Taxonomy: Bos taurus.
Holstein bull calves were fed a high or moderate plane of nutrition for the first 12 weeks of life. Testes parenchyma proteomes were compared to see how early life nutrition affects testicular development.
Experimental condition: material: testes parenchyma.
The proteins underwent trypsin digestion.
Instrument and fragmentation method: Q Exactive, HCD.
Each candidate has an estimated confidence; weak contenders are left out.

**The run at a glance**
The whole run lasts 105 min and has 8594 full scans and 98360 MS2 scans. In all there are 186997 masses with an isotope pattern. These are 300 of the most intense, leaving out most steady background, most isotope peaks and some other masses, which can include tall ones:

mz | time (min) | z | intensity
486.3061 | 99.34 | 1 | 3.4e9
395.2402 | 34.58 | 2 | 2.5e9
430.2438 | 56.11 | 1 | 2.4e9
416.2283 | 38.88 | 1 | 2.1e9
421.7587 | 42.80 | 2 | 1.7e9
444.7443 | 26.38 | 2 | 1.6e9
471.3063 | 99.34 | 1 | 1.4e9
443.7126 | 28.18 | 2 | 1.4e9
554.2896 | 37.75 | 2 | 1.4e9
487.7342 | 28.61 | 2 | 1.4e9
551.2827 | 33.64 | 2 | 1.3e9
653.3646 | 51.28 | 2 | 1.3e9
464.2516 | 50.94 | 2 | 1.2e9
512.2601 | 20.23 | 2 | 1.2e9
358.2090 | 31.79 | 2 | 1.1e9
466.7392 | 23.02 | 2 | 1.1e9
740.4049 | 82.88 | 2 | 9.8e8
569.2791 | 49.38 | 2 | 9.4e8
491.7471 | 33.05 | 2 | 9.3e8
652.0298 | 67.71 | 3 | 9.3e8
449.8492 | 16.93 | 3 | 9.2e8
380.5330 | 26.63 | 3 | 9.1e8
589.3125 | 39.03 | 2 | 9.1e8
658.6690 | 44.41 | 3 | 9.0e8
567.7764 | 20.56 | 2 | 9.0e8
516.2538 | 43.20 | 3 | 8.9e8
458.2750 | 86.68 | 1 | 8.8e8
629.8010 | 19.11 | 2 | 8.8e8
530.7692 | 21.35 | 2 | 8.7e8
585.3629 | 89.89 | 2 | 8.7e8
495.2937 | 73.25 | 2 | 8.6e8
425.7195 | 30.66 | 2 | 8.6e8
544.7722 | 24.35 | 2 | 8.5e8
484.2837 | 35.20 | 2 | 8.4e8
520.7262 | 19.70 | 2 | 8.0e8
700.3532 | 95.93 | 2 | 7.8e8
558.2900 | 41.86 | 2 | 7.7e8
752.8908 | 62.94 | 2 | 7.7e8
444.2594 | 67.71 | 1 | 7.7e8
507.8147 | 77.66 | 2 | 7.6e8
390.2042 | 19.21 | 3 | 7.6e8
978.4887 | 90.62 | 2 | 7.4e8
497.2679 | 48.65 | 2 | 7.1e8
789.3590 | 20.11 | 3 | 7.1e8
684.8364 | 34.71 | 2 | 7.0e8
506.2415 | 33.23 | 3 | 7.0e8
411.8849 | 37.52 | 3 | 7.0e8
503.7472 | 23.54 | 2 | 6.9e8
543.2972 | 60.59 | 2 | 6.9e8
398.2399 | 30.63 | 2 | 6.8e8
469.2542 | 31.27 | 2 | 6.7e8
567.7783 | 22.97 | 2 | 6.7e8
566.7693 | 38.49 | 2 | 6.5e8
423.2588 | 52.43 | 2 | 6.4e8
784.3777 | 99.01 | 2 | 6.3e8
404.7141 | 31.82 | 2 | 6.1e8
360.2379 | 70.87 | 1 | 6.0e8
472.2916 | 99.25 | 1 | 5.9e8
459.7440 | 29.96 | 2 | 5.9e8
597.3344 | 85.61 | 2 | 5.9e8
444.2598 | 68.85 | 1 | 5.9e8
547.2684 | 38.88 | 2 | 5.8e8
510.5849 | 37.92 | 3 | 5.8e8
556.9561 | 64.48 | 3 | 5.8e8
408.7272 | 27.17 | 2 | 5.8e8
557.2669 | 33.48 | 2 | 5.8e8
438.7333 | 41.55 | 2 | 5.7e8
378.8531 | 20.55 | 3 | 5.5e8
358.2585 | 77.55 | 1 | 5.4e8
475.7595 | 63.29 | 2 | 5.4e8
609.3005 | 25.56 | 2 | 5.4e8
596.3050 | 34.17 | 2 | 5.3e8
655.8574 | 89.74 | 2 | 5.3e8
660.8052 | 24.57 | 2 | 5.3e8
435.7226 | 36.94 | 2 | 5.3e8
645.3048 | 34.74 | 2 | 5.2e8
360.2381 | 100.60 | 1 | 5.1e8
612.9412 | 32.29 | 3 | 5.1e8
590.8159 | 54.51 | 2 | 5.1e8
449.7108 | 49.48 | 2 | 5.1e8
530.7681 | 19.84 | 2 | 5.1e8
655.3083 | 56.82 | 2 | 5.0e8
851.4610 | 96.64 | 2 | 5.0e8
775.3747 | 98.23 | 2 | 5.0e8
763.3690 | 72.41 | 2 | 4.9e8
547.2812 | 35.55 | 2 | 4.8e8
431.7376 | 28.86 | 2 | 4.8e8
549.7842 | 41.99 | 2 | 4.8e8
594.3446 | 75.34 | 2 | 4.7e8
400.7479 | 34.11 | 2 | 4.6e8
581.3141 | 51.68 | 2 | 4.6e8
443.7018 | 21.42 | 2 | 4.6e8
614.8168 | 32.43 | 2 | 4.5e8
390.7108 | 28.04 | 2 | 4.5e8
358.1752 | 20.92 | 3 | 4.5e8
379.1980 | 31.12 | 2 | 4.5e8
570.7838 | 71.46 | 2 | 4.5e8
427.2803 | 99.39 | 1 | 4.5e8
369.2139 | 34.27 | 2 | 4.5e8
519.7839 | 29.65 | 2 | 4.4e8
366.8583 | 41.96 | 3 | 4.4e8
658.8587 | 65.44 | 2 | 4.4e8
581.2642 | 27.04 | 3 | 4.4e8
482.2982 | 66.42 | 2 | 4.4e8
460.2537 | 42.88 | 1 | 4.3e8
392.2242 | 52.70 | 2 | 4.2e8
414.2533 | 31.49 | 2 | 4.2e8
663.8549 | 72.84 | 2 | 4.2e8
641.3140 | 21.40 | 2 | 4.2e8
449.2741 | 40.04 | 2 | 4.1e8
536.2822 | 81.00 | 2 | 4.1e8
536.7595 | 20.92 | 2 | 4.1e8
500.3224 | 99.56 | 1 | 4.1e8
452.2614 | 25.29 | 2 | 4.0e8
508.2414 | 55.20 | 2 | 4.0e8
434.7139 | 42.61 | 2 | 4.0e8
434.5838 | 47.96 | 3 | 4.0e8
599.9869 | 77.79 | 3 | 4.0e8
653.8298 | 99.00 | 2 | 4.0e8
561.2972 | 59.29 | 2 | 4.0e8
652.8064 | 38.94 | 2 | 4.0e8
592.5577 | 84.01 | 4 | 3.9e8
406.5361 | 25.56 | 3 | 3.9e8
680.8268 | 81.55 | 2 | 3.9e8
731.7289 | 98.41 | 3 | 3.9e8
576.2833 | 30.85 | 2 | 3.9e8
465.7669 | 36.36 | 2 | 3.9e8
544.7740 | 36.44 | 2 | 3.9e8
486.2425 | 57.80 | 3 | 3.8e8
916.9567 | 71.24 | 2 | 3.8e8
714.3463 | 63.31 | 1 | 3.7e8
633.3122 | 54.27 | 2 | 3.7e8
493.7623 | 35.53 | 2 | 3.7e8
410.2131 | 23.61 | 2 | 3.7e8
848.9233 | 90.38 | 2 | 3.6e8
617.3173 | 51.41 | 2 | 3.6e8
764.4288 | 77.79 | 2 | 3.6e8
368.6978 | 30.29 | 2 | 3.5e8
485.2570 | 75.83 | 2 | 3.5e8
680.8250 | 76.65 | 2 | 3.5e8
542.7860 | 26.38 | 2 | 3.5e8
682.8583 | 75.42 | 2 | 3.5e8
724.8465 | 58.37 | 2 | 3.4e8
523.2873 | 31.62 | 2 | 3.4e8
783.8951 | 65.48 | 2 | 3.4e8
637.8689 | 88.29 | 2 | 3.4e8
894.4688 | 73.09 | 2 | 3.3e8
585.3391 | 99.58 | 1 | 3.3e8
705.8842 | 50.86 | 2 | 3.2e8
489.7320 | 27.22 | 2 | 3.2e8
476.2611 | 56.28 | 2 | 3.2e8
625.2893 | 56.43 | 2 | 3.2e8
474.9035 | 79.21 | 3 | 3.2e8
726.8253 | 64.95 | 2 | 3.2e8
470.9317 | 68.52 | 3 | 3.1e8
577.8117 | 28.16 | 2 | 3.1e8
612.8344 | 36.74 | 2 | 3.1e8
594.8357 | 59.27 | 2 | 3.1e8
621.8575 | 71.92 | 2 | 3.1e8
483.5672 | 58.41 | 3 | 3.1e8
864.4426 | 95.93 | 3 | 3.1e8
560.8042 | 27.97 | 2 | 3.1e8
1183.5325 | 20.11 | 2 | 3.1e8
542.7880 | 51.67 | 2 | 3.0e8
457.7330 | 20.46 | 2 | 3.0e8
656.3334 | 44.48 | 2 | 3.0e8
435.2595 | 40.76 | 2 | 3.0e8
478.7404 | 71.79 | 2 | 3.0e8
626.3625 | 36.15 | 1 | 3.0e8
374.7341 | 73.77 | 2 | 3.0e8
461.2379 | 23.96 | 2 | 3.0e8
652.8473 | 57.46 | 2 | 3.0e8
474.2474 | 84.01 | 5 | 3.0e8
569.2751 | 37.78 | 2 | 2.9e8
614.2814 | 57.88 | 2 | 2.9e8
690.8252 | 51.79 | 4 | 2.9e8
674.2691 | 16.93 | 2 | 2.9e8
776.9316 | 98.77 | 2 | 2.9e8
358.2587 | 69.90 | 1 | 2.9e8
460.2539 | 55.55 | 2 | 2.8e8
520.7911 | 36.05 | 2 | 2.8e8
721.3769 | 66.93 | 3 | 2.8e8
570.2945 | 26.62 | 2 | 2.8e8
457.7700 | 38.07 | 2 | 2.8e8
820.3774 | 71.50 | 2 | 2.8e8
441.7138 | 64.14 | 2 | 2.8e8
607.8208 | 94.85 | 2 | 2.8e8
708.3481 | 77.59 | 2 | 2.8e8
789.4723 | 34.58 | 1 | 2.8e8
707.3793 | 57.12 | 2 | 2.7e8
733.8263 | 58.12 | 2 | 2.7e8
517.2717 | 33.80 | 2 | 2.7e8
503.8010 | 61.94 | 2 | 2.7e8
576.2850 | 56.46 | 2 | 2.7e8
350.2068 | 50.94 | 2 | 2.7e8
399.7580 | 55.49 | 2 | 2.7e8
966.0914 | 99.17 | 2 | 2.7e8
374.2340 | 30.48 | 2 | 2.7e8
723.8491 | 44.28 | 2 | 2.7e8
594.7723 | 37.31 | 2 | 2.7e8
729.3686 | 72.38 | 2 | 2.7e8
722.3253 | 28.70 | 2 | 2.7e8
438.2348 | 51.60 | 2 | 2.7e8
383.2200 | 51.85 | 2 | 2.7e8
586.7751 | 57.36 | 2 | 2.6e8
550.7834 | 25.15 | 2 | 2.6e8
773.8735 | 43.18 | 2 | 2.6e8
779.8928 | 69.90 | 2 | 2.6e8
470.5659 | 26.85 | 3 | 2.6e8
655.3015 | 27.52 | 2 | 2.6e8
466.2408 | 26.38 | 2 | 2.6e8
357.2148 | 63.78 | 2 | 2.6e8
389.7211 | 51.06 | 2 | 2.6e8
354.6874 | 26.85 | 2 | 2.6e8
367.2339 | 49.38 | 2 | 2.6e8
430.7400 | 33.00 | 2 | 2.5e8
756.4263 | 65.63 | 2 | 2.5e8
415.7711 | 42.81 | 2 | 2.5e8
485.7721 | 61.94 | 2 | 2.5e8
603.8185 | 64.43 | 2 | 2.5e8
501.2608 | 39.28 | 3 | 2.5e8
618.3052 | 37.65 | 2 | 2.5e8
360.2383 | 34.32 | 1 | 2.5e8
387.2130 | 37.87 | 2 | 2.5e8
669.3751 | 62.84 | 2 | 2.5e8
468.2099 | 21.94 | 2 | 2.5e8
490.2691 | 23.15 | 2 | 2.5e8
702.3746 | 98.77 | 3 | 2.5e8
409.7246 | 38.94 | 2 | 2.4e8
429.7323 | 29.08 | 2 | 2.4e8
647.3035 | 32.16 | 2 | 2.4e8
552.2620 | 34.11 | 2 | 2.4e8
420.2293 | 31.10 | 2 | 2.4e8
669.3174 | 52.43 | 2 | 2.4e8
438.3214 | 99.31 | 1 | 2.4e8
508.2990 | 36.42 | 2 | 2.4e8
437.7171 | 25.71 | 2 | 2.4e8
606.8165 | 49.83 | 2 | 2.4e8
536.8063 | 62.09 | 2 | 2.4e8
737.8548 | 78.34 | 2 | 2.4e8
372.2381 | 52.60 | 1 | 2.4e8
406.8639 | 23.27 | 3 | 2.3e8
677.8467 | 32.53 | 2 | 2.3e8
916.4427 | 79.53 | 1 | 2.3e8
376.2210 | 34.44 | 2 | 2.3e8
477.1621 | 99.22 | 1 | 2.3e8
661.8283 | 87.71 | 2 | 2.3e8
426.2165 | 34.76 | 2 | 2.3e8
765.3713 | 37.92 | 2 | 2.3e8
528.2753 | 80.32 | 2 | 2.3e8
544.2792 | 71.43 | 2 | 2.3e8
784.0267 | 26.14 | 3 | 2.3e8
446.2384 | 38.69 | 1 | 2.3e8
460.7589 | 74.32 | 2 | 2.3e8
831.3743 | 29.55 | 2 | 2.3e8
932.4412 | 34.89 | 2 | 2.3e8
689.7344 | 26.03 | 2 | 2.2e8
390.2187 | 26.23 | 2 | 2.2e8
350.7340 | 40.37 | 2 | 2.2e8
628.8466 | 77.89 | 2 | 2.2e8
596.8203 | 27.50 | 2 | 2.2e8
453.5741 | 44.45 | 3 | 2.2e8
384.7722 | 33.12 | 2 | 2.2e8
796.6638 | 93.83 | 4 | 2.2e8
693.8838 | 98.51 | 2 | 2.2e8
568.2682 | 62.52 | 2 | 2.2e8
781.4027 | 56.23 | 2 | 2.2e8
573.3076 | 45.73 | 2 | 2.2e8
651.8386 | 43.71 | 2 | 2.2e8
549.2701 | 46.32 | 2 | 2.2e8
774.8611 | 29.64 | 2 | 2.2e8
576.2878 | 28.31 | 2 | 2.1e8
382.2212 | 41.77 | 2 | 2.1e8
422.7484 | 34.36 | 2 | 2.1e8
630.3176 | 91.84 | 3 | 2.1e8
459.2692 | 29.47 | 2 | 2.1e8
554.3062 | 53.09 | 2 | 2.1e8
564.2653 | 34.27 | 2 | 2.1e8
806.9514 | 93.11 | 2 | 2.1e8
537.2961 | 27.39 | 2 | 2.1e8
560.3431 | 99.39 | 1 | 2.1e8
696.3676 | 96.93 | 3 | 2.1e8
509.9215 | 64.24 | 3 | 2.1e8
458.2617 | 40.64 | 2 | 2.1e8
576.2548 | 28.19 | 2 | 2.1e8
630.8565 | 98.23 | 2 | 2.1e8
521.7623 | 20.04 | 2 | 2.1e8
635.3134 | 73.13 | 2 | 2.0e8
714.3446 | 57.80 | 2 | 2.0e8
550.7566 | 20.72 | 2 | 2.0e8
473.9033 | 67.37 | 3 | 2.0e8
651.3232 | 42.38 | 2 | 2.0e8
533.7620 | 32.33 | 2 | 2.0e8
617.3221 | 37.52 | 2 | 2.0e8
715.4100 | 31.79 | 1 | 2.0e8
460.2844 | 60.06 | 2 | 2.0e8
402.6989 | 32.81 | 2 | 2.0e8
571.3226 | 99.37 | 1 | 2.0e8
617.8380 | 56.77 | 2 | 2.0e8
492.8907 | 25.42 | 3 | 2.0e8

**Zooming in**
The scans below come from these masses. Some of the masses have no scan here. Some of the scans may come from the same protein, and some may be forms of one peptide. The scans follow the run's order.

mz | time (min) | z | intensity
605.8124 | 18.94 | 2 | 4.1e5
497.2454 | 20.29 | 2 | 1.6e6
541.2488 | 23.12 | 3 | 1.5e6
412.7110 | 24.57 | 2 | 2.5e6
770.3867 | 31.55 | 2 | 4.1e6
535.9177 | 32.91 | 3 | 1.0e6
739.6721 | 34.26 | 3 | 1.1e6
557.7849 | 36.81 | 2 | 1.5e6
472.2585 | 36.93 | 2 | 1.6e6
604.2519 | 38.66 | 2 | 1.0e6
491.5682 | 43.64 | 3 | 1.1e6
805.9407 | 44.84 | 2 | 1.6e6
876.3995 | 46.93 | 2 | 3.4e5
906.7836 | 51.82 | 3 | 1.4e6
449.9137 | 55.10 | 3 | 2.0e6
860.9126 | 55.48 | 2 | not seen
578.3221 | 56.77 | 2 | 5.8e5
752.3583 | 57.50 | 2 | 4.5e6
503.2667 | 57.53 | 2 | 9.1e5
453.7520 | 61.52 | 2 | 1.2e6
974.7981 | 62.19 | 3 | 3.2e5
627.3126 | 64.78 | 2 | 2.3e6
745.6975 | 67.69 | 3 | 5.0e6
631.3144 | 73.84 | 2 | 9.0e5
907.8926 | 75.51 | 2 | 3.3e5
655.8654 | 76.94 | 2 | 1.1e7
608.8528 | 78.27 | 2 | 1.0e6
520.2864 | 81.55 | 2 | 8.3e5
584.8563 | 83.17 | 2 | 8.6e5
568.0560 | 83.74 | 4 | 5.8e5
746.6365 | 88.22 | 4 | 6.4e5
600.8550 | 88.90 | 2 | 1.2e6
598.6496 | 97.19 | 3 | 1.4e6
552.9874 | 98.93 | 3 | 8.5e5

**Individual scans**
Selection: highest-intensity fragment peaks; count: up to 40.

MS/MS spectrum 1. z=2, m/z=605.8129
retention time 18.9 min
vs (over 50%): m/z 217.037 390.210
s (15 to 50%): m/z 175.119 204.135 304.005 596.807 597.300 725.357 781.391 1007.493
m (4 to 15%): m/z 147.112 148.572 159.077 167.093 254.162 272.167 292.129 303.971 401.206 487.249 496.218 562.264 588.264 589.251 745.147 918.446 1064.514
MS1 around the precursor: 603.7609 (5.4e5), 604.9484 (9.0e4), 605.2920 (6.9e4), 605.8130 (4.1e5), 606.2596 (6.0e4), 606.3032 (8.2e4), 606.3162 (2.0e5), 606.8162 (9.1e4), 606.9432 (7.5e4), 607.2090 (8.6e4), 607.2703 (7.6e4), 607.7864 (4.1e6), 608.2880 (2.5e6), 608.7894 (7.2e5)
Interpreted peaks: y(1) at 147.112, y(2) at 204.135, b(2) at 254.162, y(5) at 487.249, precursor-H2O++ at 596.807, precursor-NH3++ at 597.300, b(7) at 781.391, b(9) at 1007.493, b(10) at 1064.514
Suggested sequence: RPDQLNGPEGK
Match probability: 99%
Close rivals: none found

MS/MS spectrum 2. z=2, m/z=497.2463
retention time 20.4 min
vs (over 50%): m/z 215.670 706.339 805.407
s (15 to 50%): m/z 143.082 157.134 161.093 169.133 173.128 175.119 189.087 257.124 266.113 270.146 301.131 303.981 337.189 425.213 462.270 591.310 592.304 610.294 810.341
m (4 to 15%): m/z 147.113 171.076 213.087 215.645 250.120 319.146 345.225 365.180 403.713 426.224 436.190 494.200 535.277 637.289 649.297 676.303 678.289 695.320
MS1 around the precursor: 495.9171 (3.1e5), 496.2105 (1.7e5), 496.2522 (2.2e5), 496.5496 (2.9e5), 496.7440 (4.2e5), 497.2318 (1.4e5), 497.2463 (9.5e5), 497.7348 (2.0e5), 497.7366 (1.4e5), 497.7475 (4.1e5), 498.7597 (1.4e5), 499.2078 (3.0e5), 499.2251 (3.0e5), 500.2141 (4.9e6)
Interpreted peaks: a(2) at 161.093, b(2)-H2O at 171.076, y(1) at 175.119, b(2) at 189.087, b(3)-H2O at 270.146, y(4) at 462.270, y(5) at 591.310, y(6) at 706.339, y(7) at 805.407
Suggested sequence: STVDESVTR
Match probability: 99%
Close rivals: none found

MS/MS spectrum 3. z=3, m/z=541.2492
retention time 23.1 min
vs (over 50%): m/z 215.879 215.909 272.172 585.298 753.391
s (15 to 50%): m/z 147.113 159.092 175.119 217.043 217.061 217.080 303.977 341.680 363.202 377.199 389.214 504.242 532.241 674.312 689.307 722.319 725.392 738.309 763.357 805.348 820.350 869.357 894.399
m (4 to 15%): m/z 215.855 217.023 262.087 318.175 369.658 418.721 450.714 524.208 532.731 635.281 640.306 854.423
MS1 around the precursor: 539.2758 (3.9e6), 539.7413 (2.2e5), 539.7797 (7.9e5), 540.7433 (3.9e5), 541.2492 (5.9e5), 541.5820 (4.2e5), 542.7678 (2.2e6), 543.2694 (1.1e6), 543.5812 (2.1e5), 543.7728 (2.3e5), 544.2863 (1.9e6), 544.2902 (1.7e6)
Interpreted peaks: y(1) at 147.113, y(3) at 318.175, b(6)++ at 341.680, b(7)++ at 377.199, y(4) at 389.214, b(8)++ at 450.714, y(5) at 504.242, b(5) at 585.298, y(6) at 635.281, y(7) at 722.319, a(7) at 725.392, b(14)++ at 738.309, b(7) at 753.391, y(8)-CH4SO at 805.348, y(8) at 869.357
Suggested sequence: LGREEPAM[Oxidation]SMDANGK
Match probability: 90%
Close rivals: LGREEPAMSM[Oxidation]DANGK (10%)
The site of the modification is ambiguous.

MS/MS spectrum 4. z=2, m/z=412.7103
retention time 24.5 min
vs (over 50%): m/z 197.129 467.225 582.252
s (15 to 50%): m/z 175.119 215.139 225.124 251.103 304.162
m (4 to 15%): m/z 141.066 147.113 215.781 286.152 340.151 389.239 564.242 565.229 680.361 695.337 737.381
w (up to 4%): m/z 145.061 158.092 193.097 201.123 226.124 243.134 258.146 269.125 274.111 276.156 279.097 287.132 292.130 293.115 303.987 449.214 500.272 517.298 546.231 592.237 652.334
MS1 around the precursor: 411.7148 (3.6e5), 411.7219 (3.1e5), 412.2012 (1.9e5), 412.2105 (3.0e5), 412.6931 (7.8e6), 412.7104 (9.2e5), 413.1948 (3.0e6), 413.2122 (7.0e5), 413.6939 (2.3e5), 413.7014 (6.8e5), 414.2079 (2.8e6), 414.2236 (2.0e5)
Interpreted peaks: b(2) at 145.061, y(1) at 147.113, y(2)-H2O at 258.146, y(2) at 276.156, y(3) at 389.239, y(4)-NH3 at 500.272, y(4) at 517.298, y(5) at 680.361, y(6) at 737.381
Suggested sequence: SGYQLEK
Match probability: 90%
Close rivals: none found

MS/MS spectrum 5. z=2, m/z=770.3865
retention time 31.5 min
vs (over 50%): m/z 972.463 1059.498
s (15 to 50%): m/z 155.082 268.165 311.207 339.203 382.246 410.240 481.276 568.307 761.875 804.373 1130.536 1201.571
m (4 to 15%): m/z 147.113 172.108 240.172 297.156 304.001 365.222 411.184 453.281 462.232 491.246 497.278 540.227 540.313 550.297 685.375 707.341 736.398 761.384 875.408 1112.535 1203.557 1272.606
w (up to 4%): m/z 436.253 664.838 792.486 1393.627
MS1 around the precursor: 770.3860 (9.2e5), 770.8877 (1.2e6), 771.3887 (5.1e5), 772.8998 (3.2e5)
Interpreted peaks: y(1) at 147.113, b(2) at 155.082, a(3) at 240.172, b(3) at 268.165, a(4) at 311.207, b(4) at 339.203, a(5) at 382.246, b(5) at 410.240, a(6) at 453.281, b(6) at 481.276, y(4) at 491.246, a(7) at 540.313, b(7)-H2O at 550.297, b(7) at 568.307, b(9) at 736.398, precursor-H2O++ at 761.384, precursor-NH3++ at 761.875, y(7) at 804.373, y(8) at 875.408, y(9) at 972.463, y(10) at 1059.498, y(11) at 1130.536, y(12) at 1201.571, y(13) at 1272.606
Suggested sequence: PGLAAASPAPSESQEK
Match probability: 99%
Close rivals: none found

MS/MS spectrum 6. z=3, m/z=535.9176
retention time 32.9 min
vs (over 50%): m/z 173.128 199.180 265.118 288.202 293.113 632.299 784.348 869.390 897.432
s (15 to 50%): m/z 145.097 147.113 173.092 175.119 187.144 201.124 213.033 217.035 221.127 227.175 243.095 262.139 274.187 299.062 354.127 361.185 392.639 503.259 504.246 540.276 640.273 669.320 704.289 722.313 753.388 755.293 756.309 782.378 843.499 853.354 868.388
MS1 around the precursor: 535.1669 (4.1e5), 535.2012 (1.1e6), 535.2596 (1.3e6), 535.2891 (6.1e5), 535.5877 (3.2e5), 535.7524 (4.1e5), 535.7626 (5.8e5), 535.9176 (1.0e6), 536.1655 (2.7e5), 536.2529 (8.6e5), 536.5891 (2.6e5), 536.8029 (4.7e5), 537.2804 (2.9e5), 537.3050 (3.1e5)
Relative to scan 3, this peptide measures about 15.99 Da lighter. Shared peaks include that scan's b(7), y(1), y(5) and y(7). Shifted by that mass: scan 3's y(8) to 853.354.
Interpreted peaks: y(1) at 147.113, y(5) at 504.246, y(12)++ at 640.273, y(7) at 722.313, b(7) at 753.388, y(8) at 853.354
Suggested sequence: LGREEPAMSMDANGK
Match probability: 90%
Close rivals: none found

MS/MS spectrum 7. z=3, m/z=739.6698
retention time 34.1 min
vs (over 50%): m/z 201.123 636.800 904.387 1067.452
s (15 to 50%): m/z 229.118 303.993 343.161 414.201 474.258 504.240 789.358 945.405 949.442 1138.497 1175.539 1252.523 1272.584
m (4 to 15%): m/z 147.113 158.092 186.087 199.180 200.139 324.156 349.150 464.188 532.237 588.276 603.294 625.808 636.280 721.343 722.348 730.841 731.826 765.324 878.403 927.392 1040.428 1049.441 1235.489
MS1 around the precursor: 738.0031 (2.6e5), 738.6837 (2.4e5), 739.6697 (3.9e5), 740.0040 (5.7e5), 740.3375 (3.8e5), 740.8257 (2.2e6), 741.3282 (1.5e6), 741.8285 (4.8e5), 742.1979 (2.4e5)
Interpreted peaks: y(1) at 147.113, b(2) at 200.139, int PPE at 324.156, y(11)++ at 588.276, y(6) at 636.280, y(12)++ at 636.800, y(14)++ at 730.841, y(7) at 765.324, y(8) at 878.403, b(9)-H2O at 927.392, b(9) at 945.405, y(9) at 949.442, y(11) at 1175.539, y(12) at 1272.584
Suggested sequence: AKPDANC[Carbamidomethyl]TSPPEALETSEGDK
Match probability: 90%
Close rivals: none found

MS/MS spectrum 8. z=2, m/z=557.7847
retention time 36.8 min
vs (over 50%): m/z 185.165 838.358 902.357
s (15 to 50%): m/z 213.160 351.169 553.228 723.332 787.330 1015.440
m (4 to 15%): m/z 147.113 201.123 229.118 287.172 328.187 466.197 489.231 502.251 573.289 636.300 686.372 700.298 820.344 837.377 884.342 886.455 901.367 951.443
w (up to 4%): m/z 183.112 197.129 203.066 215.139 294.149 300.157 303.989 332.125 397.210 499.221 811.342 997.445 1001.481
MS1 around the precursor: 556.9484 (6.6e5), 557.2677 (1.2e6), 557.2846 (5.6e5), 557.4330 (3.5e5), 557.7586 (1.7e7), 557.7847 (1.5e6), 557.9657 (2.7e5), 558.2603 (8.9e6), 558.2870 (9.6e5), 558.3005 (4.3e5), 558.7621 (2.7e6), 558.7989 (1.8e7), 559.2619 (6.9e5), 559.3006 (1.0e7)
Interpreted peaks: y(1) at 147.113, a(2) at 201.123, b(2) at 229.118, b(3) at 300.157, y(4) at 502.251, y(5) at 573.289, y(6) at 686.372, y(8) at 886.455, y(9) at 1001.481
Suggested sequence: LDAEIAPEEK
Match probability: 90%
Close rivals: none found

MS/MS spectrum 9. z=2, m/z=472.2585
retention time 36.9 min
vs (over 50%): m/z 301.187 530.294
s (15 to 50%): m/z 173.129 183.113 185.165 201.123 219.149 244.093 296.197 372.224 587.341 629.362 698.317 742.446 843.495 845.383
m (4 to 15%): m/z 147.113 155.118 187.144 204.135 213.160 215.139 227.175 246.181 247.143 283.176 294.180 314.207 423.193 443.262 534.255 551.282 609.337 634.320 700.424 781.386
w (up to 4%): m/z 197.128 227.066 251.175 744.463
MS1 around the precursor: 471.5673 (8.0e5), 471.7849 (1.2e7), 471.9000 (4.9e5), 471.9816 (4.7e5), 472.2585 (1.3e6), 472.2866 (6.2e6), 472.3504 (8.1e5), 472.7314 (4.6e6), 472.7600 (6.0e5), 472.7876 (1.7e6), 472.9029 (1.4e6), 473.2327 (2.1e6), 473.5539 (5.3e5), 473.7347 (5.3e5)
Interpreted peaks: y(1) at 147.113, b(2)-NH3 at 227.066, b(2) at 244.093, y(5) at 587.341, y(6) at 700.424
Suggested sequence: DQLPETIK
Match probability: 90%
Close rivals: none found
Further peaks fit a co-eluting peptide: VTLVSAAPGK, charge 2, m/z 471.78; its peaks: b(2) at 201.123, y(2) at 204.135, y(3) at 301.187, b(3) at 314.207, y(4) at 372.224, y(5) at 443.262, y(6) at 530.294, y(7) at 629.362, y(8) at 742.446, y(9) at 843.495

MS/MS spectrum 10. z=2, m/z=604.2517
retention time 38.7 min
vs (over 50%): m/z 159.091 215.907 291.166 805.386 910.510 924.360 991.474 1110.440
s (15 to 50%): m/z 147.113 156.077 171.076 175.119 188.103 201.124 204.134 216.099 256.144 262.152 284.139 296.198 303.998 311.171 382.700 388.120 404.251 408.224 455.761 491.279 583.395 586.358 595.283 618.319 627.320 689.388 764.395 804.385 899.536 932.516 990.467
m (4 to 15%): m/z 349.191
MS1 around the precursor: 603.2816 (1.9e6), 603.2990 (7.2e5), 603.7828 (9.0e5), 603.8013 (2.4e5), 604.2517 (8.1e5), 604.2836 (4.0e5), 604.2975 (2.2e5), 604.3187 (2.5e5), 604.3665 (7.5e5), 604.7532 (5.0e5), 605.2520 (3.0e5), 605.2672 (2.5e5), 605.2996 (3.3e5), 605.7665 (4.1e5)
Interpreted peaks: y(1) at 147.113, imm(W) at 159.091, y(2)-NH3 at 201.124, a(2) at 256.144, b(2) at 284.139, y(3) at 349.191, y(8) at 924.360, y(9) at 1110.440
Suggested sequence: PWDDETDMAK
Match probability: 70%
Close rivals: something else (30%)

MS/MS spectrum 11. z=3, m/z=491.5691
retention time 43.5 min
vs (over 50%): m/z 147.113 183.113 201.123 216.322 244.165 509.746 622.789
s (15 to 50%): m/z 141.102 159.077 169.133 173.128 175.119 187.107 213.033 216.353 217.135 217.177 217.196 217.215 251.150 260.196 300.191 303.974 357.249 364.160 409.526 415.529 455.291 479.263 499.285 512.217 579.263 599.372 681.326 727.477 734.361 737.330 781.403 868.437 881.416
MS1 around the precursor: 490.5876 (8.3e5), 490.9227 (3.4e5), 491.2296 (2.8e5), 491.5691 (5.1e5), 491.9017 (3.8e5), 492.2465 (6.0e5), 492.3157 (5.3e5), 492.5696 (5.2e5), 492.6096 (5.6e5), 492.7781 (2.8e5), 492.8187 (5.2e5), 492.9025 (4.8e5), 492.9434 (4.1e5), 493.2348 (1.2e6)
Interpreted peaks: y(1) at 147.113, a(2) at 201.123, y(2) at 260.196, int PEH at 364.160, y(10)+++ at 415.529, y(8)++ at 509.746, y(10)++ at 622.789, y(6) at 734.361, y(7) at 881.416
Suggested sequence: EVPEHFSEEELK
Match probability: 99%
Close rivals: none found

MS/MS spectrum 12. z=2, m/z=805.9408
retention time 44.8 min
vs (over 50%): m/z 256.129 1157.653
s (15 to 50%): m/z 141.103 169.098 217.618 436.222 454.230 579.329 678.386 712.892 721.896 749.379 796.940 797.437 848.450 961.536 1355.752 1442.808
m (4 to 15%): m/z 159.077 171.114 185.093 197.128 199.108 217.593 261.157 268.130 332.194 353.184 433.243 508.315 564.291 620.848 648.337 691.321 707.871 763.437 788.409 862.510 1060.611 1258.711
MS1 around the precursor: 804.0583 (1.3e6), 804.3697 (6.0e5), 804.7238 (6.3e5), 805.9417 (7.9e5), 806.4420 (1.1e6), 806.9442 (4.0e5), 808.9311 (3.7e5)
Interpreted peaks: a(2) at 141.103, int AS at 159.077, b(2) at 169.098, int PT-CO at 171.114, int SP at 185.093, int PV at 197.128, int PT at 199.108, b(3) at 256.129, y(2) at 261.157, y(3) at 332.194, b(4) at 353.184, y(4) at 433.243, b(5)-H2O at 436.222, b(5) at 454.230, int PTPVI at 508.315, y(11)++ at 579.329, y(12)-H2O++ at 620.848, y(6) at 648.337, y(13)++ at 678.386, y(14)-H2O++ at 712.892, y(14)++ at 721.896, y(7) at 749.379, b(8) at 763.437, precursor-H2O++ at 796.940, precursor-NH3++ at 797.437, y(8) at 848.450, b(9) at 862.510, y(9) at 961.536, y(10) at 1060.611, y(11) at 1157.653, y(12) at 1258.711, y(13) at 1355.752, y(14) at 1442.808
Suggested sequence: PASPTPVIVTSQTANK
Match probability: 99%
Close rivals: none found

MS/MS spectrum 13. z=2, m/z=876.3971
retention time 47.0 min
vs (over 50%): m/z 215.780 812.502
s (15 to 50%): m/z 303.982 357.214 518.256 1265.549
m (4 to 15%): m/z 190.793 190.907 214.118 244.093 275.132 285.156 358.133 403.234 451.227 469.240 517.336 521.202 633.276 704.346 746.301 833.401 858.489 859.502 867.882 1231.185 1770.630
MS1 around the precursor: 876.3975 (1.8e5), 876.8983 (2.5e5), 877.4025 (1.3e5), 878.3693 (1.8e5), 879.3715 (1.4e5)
Interpreted peaks: b(2) at 214.118, b(3) at 285.156, y(4) at 403.234, b(5)-H2O at 469.240, y(5) at 518.256, y(12)++ at 633.276, y(7) at 704.346, precursor-NH3++ at 867.882, y(12) at 1265.549
Suggested sequence: VNATTPSDMMSVN[Deamidated]GQAK
Match probability: 85%
Close rivals: something else (15%)

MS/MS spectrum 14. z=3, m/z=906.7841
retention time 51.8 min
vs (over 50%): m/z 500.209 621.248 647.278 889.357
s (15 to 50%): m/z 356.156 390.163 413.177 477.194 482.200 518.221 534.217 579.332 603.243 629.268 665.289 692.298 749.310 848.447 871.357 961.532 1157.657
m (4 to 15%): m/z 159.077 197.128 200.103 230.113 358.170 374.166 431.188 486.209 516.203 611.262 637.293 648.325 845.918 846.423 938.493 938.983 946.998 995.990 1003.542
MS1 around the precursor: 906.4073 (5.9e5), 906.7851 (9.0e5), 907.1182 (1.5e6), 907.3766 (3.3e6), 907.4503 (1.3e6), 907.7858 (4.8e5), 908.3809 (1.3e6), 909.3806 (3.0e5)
Against scan 12, the neutral mass is about 1107.46 Da heavier. Recurring here: scan 12's y(6), y(8), y(9), y(11) and y(11)++.
Interpreted peaks: b(2) at 159.077, b(3) at 230.113, b(4) at 358.170, y(11)++ at 579.332, y(6) at 648.325, y(16)++ at 845.918, y(16)++ 13C at 846.423, y(8) at 848.447, y(18)++ at 938.493, y(19)-H3PO4++ at 946.998, y(9) at 961.532, y(19)++ at 995.990, y(20)-H3PO4++ at 1003.542, y(11) at 1157.657
Suggested sequence: SAAQQELDGKPAS[Phospho]PTPVIVTSQTANK
Match probability: 80%
Close rivals: something else (20%)

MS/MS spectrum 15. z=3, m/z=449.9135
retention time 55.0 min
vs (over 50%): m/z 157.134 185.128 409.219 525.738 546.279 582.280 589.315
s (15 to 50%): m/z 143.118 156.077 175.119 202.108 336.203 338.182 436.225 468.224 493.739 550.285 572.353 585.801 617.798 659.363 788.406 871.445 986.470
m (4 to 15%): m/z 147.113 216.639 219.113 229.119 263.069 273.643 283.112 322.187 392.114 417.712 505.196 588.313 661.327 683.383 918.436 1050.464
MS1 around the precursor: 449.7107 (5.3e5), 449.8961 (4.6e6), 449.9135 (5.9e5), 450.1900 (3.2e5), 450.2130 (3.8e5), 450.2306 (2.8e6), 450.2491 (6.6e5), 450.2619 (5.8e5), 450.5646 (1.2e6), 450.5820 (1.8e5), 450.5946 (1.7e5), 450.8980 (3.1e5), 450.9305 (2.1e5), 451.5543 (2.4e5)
Interpreted peaks: a(2) at 143.118, y(1) at 147.113, y(9)++ at 589.315
Suggested sequence: AVFRIEDEQLK
Match probability: 60%
Close rivals: something else (40%)
Further peaks fit a co-eluting peptide: LALDM[Oxidation]EIHAYR, charge 3, m/z 449.90; its peaks: y(1) at 175.119, b(2) at 185.128, y(2) at 338.182, y(3) at 409.219, y(4) at 546.279, y(5) at 659.363, y(6) at 788.406, y(8) at 1050.464

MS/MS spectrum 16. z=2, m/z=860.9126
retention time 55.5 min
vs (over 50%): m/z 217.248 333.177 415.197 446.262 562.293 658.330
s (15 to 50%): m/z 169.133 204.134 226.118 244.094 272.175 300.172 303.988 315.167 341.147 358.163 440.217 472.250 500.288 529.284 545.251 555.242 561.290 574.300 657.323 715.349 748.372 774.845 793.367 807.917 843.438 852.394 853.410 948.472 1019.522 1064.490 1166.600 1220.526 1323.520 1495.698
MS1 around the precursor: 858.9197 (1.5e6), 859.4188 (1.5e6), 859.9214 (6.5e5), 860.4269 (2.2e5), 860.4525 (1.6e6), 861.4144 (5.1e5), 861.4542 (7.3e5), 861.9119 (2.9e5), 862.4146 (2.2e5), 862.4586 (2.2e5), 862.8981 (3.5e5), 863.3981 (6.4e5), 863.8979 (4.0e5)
Interpreted peaks: b(2) at 226.118, b(3) at 341.147, b(4) at 440.217, b(5) at 555.242, y(5) at 574.300, y(6)-NH3 at 658.330, y(14)++ at 748.372, precursor-NH3++ at 852.394, y(9) at 948.472, y(10) at 1019.522, y(11) at 1166.600, y(14) at 1495.698
Suggested sequence: PQDVDFATTATPAQMK
Match probability: 90%
Close rivals: none found

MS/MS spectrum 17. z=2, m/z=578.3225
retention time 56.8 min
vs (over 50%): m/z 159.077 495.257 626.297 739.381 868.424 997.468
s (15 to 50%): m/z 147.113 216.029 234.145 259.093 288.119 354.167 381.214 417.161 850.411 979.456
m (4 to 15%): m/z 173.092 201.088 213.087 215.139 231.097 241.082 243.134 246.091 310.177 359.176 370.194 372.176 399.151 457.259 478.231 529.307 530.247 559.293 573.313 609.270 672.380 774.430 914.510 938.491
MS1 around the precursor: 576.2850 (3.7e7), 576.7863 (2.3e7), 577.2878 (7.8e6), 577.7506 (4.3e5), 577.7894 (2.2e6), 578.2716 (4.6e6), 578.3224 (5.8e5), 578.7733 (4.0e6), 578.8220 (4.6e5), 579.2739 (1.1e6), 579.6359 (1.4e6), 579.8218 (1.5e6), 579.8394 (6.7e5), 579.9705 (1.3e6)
Interpreted peaks: a(2) at 215.139, b(2) at 243.134, y(9)++ at 457.259, y(5) at 529.307
Suggested sequence: ELPSLSPAVSR
Match probability: 60%
Close rivals: something else (40%)

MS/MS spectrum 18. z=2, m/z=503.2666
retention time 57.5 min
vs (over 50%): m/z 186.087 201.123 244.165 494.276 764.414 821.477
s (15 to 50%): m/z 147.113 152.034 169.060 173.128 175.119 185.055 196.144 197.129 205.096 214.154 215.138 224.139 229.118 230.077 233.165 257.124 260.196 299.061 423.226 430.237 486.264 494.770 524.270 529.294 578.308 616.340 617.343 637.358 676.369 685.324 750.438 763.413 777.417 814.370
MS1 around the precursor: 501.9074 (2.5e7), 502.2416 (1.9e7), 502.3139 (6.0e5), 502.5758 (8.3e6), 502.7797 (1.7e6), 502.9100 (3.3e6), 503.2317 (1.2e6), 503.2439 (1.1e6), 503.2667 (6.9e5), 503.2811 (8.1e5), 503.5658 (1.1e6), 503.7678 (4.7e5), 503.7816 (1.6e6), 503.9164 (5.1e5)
Interpreted peaks: y(1) at 147.113, a(2) at 201.123, b(2) at 229.118, y(2) at 244.165, y(4) at 430.237, y(5) at 529.294, y(6) at 676.369, y(7) at 777.417
Suggested sequence: DLTFVADPK
Match probability: 99%
Close rivals: none found

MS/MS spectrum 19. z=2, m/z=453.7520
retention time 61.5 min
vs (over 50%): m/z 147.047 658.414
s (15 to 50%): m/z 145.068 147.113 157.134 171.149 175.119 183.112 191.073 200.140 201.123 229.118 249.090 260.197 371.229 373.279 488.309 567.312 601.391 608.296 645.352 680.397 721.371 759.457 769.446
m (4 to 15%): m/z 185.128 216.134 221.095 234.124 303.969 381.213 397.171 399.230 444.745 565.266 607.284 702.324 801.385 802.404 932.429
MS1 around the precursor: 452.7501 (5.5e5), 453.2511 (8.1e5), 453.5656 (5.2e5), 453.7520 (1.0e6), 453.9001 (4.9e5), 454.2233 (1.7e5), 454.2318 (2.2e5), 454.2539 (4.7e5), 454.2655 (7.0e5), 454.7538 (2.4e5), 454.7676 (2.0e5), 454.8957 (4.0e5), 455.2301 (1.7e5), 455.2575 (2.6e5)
Interpreted peaks: y(1) at 147.113, a(2) at 221.095, b(2) at 249.090, y(2) at 260.197, y(7)-H2O++ at 371.229, y(3) at 373.279, precursor-H2O++ at 444.745, y(4) at 488.309, y(5) at 601.391, y(6) at 658.414, y(7) at 759.457
Suggested sequence: M[Oxidation]TGLDLLK
Match probability: 99%
Close rivals: none found

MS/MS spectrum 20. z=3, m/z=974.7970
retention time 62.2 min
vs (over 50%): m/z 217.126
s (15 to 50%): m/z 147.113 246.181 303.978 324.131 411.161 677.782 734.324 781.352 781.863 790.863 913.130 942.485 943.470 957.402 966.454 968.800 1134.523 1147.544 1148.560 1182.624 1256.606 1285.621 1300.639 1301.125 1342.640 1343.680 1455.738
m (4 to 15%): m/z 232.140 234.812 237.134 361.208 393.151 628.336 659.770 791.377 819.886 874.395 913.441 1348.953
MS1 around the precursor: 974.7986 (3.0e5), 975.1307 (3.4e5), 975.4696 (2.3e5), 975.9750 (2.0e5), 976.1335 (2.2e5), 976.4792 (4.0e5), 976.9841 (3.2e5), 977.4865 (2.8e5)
Interpreted peaks: y(1) at 147.113, y(2) at 246.181, b(3) at 324.131, y(3) at 361.208, b(4)-H2O at 393.151, b(4) at 411.161, b(13)++ at 677.782, b(14)++ at 734.324, b(15)-H2O++ at 781.863, b(15)++ at 790.863, precursor-H2O+++ at 968.800, y(24)++ at 1256.606, y(12) at 1285.621, y(13) at 1342.640, y(14) at 1455.738
Suggested sequence: EGHSPEGSTATYHLLGPQEEGEGVVDVK
Match probability: 90%
Close rivals: none found

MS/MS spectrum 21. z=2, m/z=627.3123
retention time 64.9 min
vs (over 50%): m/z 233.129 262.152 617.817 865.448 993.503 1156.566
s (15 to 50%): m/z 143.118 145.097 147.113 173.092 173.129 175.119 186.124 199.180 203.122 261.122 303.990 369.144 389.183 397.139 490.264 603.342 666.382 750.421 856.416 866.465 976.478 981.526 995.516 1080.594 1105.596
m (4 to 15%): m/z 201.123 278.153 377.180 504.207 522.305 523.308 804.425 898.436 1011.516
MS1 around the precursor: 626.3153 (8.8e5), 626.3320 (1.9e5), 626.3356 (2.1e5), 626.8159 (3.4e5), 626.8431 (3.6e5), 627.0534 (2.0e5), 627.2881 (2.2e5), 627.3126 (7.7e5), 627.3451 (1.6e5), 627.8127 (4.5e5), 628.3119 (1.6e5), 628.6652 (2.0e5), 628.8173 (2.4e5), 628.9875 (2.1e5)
Interpreted peaks: y(1) at 175.119, a(2) at 233.129, b(2) at 261.122, y(2) at 262.152, y(3) at 377.180, b(3) at 389.183, y(4) at 490.264, b(4) at 504.207, y(5) at 603.342, y(6) at 750.421, y(7) at 865.448, y(8)-NH3 at 976.478, y(8) at 993.503, y(9) at 1156.566
Suggested sequence: PYQDFIIDSR
Match probability: 99%
Close rivals: none found

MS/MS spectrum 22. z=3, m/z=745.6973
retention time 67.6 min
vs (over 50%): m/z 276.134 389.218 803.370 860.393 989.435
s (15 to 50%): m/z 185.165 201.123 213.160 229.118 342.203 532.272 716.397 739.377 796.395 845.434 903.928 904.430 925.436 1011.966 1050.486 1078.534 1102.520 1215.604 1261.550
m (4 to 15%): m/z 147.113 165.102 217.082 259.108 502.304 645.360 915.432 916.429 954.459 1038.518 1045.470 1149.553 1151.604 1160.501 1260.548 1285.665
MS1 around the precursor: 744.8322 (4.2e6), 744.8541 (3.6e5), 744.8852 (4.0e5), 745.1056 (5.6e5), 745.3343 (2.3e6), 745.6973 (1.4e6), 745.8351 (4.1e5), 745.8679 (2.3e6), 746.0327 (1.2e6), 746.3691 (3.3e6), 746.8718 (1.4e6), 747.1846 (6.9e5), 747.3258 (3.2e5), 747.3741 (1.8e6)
Interpreted peaks: y(1) at 147.113, a(2) at 185.165, y(2)-NH3 at 201.123, b(2) at 213.160, y(5) at 532.272, y(6) at 645.360, y(7) at 716.397, y(8) at 845.434, y(17)++ at 903.928, y(17)++ 13C at 904.430, y(18)++ at 954.459, y(19)++ at 1011.966, y(12) at 1285.665
Suggested sequence: IVDTPGDHDPETLEAIAENAK
Match probability: 90%
Close rivals: none found
Further peaks fit a co-eluting peptide: FQLLEGPPETM[Oxidation]GR, charge 2, m/z 745.87; its peaks: b(2) at 276.134, b(3) at 389.218, b(4) at 502.304, y(7) at 803.370, y(8) at 860.393, y(9) at 989.435, y(10) at 1102.520, y(11) at 1215.604

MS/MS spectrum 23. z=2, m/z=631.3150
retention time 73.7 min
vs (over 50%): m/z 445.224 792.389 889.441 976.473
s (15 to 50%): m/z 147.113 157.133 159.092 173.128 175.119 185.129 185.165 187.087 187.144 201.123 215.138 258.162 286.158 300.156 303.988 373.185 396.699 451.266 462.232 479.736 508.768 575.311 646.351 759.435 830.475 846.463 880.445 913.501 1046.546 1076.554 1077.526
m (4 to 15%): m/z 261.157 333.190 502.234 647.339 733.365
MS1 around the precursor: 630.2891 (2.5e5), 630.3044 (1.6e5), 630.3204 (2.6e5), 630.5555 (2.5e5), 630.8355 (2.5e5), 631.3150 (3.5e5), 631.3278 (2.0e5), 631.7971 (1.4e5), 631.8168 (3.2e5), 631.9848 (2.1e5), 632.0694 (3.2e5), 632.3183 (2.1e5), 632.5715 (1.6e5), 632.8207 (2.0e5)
Interpreted peaks: imm(W) at 159.092, a(2) at 258.162, b(2) at 286.158, b(3) at 373.185, y(6)++ at 396.699, y(7)++ at 445.224, y(3) at 451.266, y(8)-H2O++ at 479.736, y(6) at 792.389, y(7) at 889.441, y(8) at 976.473
Suggested sequence: VWSPPEDYRL
Match probability: 90%
Close rivals: none found
Further peaks fit a co-eluting peptide: LADMALALESAR, charge 2, m/z 630.84; its peaks: y(1) at 175.119, b(2) at 185.129, b(3) at 300.156, y(3) at 333.190, y(4) at 462.232, b(5) at 502.234, y(5) at 575.311, y(6) at 646.351, y(7) at 759.435, y(8) at 830.475

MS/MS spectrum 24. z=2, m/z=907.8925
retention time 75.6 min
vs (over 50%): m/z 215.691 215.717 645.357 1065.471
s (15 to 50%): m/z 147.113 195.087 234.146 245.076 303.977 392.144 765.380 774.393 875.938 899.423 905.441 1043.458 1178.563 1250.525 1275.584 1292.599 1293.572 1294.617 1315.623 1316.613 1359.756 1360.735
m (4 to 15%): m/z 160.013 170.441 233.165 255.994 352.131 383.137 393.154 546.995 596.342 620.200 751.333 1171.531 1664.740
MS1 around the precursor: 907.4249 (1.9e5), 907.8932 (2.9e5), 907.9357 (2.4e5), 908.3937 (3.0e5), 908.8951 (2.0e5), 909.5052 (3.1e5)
Interpreted peaks: y(1) at 147.113, y(2) at 234.146, b(2) at 245.076, b(3) at 392.144, b(5)-NH3 at 620.200, y(6) at 645.357, y(7) at 774.393, y(8) at 905.441, y(9) at 1065.471, y(10) at 1178.563, y(11)-NH3 at 1275.584, y(11) at 1292.599
Suggested sequence: EDFMNIC[Carbamidomethyl]MEPNTVSK
Match probability: 99%
Close rivals: none found

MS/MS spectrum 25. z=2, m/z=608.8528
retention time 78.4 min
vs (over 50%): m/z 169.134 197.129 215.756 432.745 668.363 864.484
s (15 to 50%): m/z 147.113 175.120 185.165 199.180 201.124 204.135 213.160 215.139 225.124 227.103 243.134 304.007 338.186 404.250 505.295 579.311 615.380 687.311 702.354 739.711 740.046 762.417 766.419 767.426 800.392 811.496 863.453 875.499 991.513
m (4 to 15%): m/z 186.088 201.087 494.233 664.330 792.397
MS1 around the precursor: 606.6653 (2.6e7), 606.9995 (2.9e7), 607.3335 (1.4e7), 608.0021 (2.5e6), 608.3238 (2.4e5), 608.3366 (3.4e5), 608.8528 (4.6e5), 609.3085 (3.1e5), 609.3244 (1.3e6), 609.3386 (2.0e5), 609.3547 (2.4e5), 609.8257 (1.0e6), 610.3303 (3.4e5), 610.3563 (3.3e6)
Interpreted peaks: y(1) at 147.113, a(2) at 215.139, b(2)-H2O at 225.124, b(2) at 243.134, y(5) at 615.380, y(6) at 762.417, y(7) at 875.499
Suggested sequence: ELVLM[Oxidation]IQNLK
Match probability: 99%
Close rivals: none found

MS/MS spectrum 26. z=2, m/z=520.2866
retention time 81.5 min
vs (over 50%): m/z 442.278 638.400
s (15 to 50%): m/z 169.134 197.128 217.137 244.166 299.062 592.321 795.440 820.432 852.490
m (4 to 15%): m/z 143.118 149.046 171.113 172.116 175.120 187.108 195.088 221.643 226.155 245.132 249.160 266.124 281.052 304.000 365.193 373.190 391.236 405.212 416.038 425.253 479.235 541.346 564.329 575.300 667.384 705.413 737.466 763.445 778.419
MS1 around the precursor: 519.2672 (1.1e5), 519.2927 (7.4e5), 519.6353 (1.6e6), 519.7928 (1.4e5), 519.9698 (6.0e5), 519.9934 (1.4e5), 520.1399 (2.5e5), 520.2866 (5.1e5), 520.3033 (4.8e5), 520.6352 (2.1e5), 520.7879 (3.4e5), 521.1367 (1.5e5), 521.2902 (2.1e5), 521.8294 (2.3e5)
Interpreted peaks: a(2) at 217.137, y(2)-H2O at 226.155, y(2) at 244.166, b(2) at 245.132, b(3) at 373.190, y(3) at 391.236, y(5) at 667.384, y(6)-NH3 at 778.419, y(6) at 795.440
Suggested sequence: MIQIYFPK
Match probability: 99%
Close rivals: none found
Further peaks fit a co-eluting peptide: GHAVNLLDVPVPVAR, charge 3, m/z 519.64; its peaks: y(1) at 175.120, b(2) at 195.088, b(3) at 266.124, b(4) at 365.193, y(4) at 442.278, b(5) at 479.235, y(5) at 541.346, b(6) at 592.321, y(6) at 638.400, y(7) at 737.466, b(8) at 820.432, y(8) at 852.490

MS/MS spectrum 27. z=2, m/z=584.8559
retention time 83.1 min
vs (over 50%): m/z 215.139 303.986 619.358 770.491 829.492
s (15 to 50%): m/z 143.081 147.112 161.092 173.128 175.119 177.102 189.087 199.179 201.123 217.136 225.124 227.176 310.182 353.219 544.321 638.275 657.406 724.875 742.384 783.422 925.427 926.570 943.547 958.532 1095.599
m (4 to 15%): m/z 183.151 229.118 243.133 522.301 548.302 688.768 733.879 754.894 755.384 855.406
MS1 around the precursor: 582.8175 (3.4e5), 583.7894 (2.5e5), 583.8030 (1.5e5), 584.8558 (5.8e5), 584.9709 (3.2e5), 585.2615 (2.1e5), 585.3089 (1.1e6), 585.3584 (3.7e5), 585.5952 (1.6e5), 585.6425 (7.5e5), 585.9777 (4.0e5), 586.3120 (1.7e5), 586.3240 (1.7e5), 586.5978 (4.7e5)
Interpreted peaks: y(1) at 175.119, a(2) at 215.139, b(2)-H2O at 225.124, b(2) at 243.133, y(4) at 544.321, y(5) at 657.406, y(6) at 770.491, y(8) at 926.570
Suggested sequence: EIGVLLQQLR
Match probability: 99%
Close rivals: none found
Further peaks fit a co-eluting peptide: STVEELHEPIPSLFR, charge 3, m/z 585.31; its peaks: b(2) at 189.087, y(4) at 522.301, y(5) at 619.358, y(7) at 829.492, b(8) at 925.427, y(8) at 958.532, y(9) at 1095.599

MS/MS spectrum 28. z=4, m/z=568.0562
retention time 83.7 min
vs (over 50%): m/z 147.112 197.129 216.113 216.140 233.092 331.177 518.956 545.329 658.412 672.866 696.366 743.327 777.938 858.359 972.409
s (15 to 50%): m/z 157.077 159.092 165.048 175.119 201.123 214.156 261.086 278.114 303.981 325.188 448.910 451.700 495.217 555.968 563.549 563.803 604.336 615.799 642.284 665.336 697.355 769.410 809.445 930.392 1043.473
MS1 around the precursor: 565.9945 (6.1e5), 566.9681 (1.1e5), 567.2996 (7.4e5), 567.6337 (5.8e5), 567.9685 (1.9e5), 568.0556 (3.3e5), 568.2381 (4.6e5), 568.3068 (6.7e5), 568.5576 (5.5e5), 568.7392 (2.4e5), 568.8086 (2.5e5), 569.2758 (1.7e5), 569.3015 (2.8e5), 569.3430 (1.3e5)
Interpreted peaks: y(1) at 175.119, a(2) at 214.156, y(11)+++ at 448.910, y(13)+++ at 518.956, precursor-H2O++++ at 563.549, precursor-NH3++++ at 563.803, y(10)++ at 604.336, b(11)-H2O++ at 615.799, b(12)-H2O++ at 665.336, y(11)++ at 672.866, y(5) at 696.366, y(13)-NH3++ at 769.410, y(13)++ at 777.938, y(6) at 809.445
Suggested sequence: QLMNVEPIHADVLLETYKR
Match probability: 90%
Close rivals: none found

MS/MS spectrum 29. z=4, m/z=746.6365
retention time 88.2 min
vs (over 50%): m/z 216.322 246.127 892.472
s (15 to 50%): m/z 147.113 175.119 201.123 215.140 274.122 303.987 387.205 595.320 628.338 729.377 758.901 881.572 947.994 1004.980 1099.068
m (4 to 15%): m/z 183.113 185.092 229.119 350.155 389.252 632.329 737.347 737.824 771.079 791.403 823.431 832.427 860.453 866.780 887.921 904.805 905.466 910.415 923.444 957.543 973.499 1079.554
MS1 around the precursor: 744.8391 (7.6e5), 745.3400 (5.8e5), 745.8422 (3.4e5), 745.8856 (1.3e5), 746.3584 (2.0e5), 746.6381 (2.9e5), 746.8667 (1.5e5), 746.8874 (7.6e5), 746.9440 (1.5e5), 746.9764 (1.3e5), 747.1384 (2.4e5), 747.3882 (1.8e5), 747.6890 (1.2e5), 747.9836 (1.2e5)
Interpreted peaks: y(1) at 175.119, int ID-CO at 201.123, int TI at 215.140, int ID at 229.119, a(2) at 246.127, b(2) at 274.122, b(3) at 387.205, y(3) at 389.252, y(16)+++ at 595.320, y(13)++ at 758.901, y(23)+++ at 823.431, y(16)++ at 892.472, b(18)-NH3++ at 947.994, y(8) at 973.499, y(20)++ at 1099.068
Suggested sequence: C[Carbamidomethyl]LIEGTIDGLQPGLHGLHVHQFGDLTR
Match probability: 90%
Close rivals: none found

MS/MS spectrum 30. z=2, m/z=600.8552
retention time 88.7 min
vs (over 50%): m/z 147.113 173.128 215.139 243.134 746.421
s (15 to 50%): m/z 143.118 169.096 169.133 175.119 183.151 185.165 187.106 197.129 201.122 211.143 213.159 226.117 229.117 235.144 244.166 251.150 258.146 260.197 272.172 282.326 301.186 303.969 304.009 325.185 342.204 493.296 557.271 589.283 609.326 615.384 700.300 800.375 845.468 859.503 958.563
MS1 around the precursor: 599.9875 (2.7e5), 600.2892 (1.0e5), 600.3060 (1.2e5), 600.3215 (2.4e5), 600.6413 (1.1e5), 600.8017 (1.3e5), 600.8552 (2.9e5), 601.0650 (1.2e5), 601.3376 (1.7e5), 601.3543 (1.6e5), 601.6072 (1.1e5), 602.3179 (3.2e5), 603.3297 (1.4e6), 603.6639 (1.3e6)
Relative to scan 25, the neutral mass is about 16.00 Da lighter. Shared peaks include scan 25's b(2), y(1) and y(5). Moved by the same mass: scan 25's y(6) to 746.421, y(7) to 859.503.
Interpreted peaks: y(1) at 147.113, a(2) at 215.139, b(2) at 243.134, y(2) at 260.197, b(3) at 342.204, y(5) at 615.384, y(6) at 746.421, y(7) at 859.503, y(8) at 958.563
Suggested sequence: ELVLMIQNLK
Match probability: 99%
Close rivals: none found

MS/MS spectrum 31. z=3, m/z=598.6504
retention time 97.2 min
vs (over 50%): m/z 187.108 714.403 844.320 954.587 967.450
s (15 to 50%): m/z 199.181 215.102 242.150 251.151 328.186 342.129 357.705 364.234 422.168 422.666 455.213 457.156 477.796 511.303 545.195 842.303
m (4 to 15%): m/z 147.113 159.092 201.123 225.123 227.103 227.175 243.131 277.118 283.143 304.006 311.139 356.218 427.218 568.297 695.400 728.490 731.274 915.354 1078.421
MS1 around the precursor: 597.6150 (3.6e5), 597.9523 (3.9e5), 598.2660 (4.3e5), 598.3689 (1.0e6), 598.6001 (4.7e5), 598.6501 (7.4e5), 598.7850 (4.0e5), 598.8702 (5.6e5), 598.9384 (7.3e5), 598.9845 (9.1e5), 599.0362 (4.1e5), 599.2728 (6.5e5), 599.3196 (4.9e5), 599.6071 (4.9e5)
Interpreted peaks: y(1) at 147.113, b(2) at 251.151, int PDE at 342.129, y(6)++ at 357.705, b(3) at 364.234, int EDIP at 455.213, int PDED at 457.156, b(4) at 511.303, int PEDIL at 568.297, y(6) at 714.403, b(8) at 967.450
Suggested sequence: LHLFPDEDIPEDILK
Match probability: 90%
Close rivals: none found

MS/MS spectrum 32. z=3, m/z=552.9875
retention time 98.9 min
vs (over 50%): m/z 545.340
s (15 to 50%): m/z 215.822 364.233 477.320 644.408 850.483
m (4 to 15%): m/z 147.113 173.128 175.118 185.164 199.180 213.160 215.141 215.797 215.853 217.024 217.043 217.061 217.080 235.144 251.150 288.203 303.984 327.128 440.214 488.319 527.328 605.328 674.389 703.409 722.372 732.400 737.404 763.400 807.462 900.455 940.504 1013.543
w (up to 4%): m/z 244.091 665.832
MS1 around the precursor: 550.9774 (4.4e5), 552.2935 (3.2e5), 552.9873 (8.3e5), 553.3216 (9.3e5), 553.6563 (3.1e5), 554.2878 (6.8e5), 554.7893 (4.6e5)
Interpreted peaks: y(1) at 175.118, a(2) at 199.180, int LH at 251.150, y(2) at 288.203, b(3) at 364.233, b(4) at 477.320, y(4) at 488.319, y(5)-H2O at 527.328, y(5) at 545.340, y(6) at 644.408, b(6) at 703.409, y(7) at 807.462, b(7) at 850.483, b(8) at 1013.543
Suggested sequence: ILHIPEFYVGSILR
Match probability: 99%
Close rivals: none found

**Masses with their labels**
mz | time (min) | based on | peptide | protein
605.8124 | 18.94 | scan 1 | RPDQLNGPEGK | PTPRC
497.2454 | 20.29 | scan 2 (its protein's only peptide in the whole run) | STVDESVTR | RPS19BP1 (rests on one peptide)
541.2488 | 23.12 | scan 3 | LGREEPAM[Oxidation]SMDANGK (site uncertain) | COPB2
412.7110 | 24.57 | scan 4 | SGYQLEK | TRNT1
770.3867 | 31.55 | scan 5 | PGLAAASPAPSESQEK | COX17
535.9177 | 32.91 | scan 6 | LGREEPAMSMDANGK | COPB2
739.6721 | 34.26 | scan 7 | AKPDANC[Carbamidomethyl]TSPPEALETSEGDK | PTPRC
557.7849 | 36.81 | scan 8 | LDAEIAPEEK | RNMT
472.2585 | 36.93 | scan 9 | DQLPETIK | TRMT10C
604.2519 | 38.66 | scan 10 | PWDDETDMAK (uncertain) | EEF1B, if the peptide is right
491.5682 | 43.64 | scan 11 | EVPEHFSEEELK | TRMT10C
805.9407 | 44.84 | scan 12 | PASPTPVIVTSQTANK | COPB2
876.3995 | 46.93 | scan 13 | VNATTPSDMMSVN[Deamidated]GQAK | ACBD3
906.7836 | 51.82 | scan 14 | SAAQQELDGKPAS[Phospho]PTPVIVTSQTANK (uncertain) | COPB2, if the peptide is right
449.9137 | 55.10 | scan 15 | AVFRIEDEQLK (uncertain) | CCS, if the peptide is right
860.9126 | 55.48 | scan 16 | PQDVDFATTATPAQMK | TRNT1
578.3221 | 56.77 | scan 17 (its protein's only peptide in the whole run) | ELPSLSPAVSR (uncertain) | ZNF777, if the peptide is right (rests on one peptide)
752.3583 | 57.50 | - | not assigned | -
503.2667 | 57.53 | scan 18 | DLTFVADPK | KIT
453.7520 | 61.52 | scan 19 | M[Oxidation]TGLDLLK | MRPS22
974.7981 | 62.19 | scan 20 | EGHSPEGSTATYHLLGPQEEGEGVVDVK | PEX14
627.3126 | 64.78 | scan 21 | PYQDFIIDSR | TRNT1
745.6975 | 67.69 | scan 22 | IVDTPGDHDPETLEAIAENAK | TRNT1
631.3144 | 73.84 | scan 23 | VWSPPEDYRL | MRPL13
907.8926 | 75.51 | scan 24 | EDFMNIC[Carbamidomethyl]MEPNTVSK | AGK
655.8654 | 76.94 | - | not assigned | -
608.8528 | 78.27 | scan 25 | ELVLM[Oxidation]IQNLK | PTPRC
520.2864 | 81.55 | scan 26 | MIQIYFPK | MRPS22
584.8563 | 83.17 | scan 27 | EIGVLLQQLR | TRNT1
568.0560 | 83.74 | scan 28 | QLMNVEPIHADVLLETYKR | PTPRC
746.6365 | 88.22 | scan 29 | C[Carbamidomethyl]LIEGTIDGLQPGLHGLHVHQFGDLTR | CCS
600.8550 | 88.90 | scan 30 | ELVLMIQNLK | PTPRC
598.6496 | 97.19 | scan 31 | LHLFPDEDIPEDILK | MRPL13
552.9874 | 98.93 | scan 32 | ILHIPEFYVGSILR | MRPL19

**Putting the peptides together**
- Scans 1, 7, 25, 28 and 30: 4 peptides of Receptor-type tyrosine-protein phosphatase C (PTPRC, A0AAA9S9Q3). These scans cover residues 536-546, 655-673, 1165-1174 and 1284-1304 of its 1334 residues.
- Scans 3, 6 and 12: 2 peptides of Coatomer subunit beta' (COPB2, P35605). These scans cover residues 299-313 and 857-872 of its 906 residues. Scan 14 may belong here too.
- Scans 4, 16, 21, 22 and 27: 5 peptides of CCA tRNA nucleotidyltransferase 1, mitochondrial (TRNT1, A0A3Q1MPE4). These scans cover residues 92-107, 225-245, 362-371, 420-429 and 435-441 of its 451 residues.
- Scans 9 and 11: 2 peptides of tRNA methyltransferase 10 homolog C (TRMT10C, Q2KI45). These scans cover residues 109-120 and 165-172 of its 426 residues.
- Scans 19 and 26: 2 peptides of Small ribosomal subunit protein mS22 (MRPS22, P82649). These scans cover residues 81-88 and 191-198 of its 359 residues.
- Scans 23 and 31: 2 peptides of Large ribosomal subunit protein uL13m (MRPL13, Q3SYS1). These scans cover residues 125-139 and 169-178 of its 178 residues.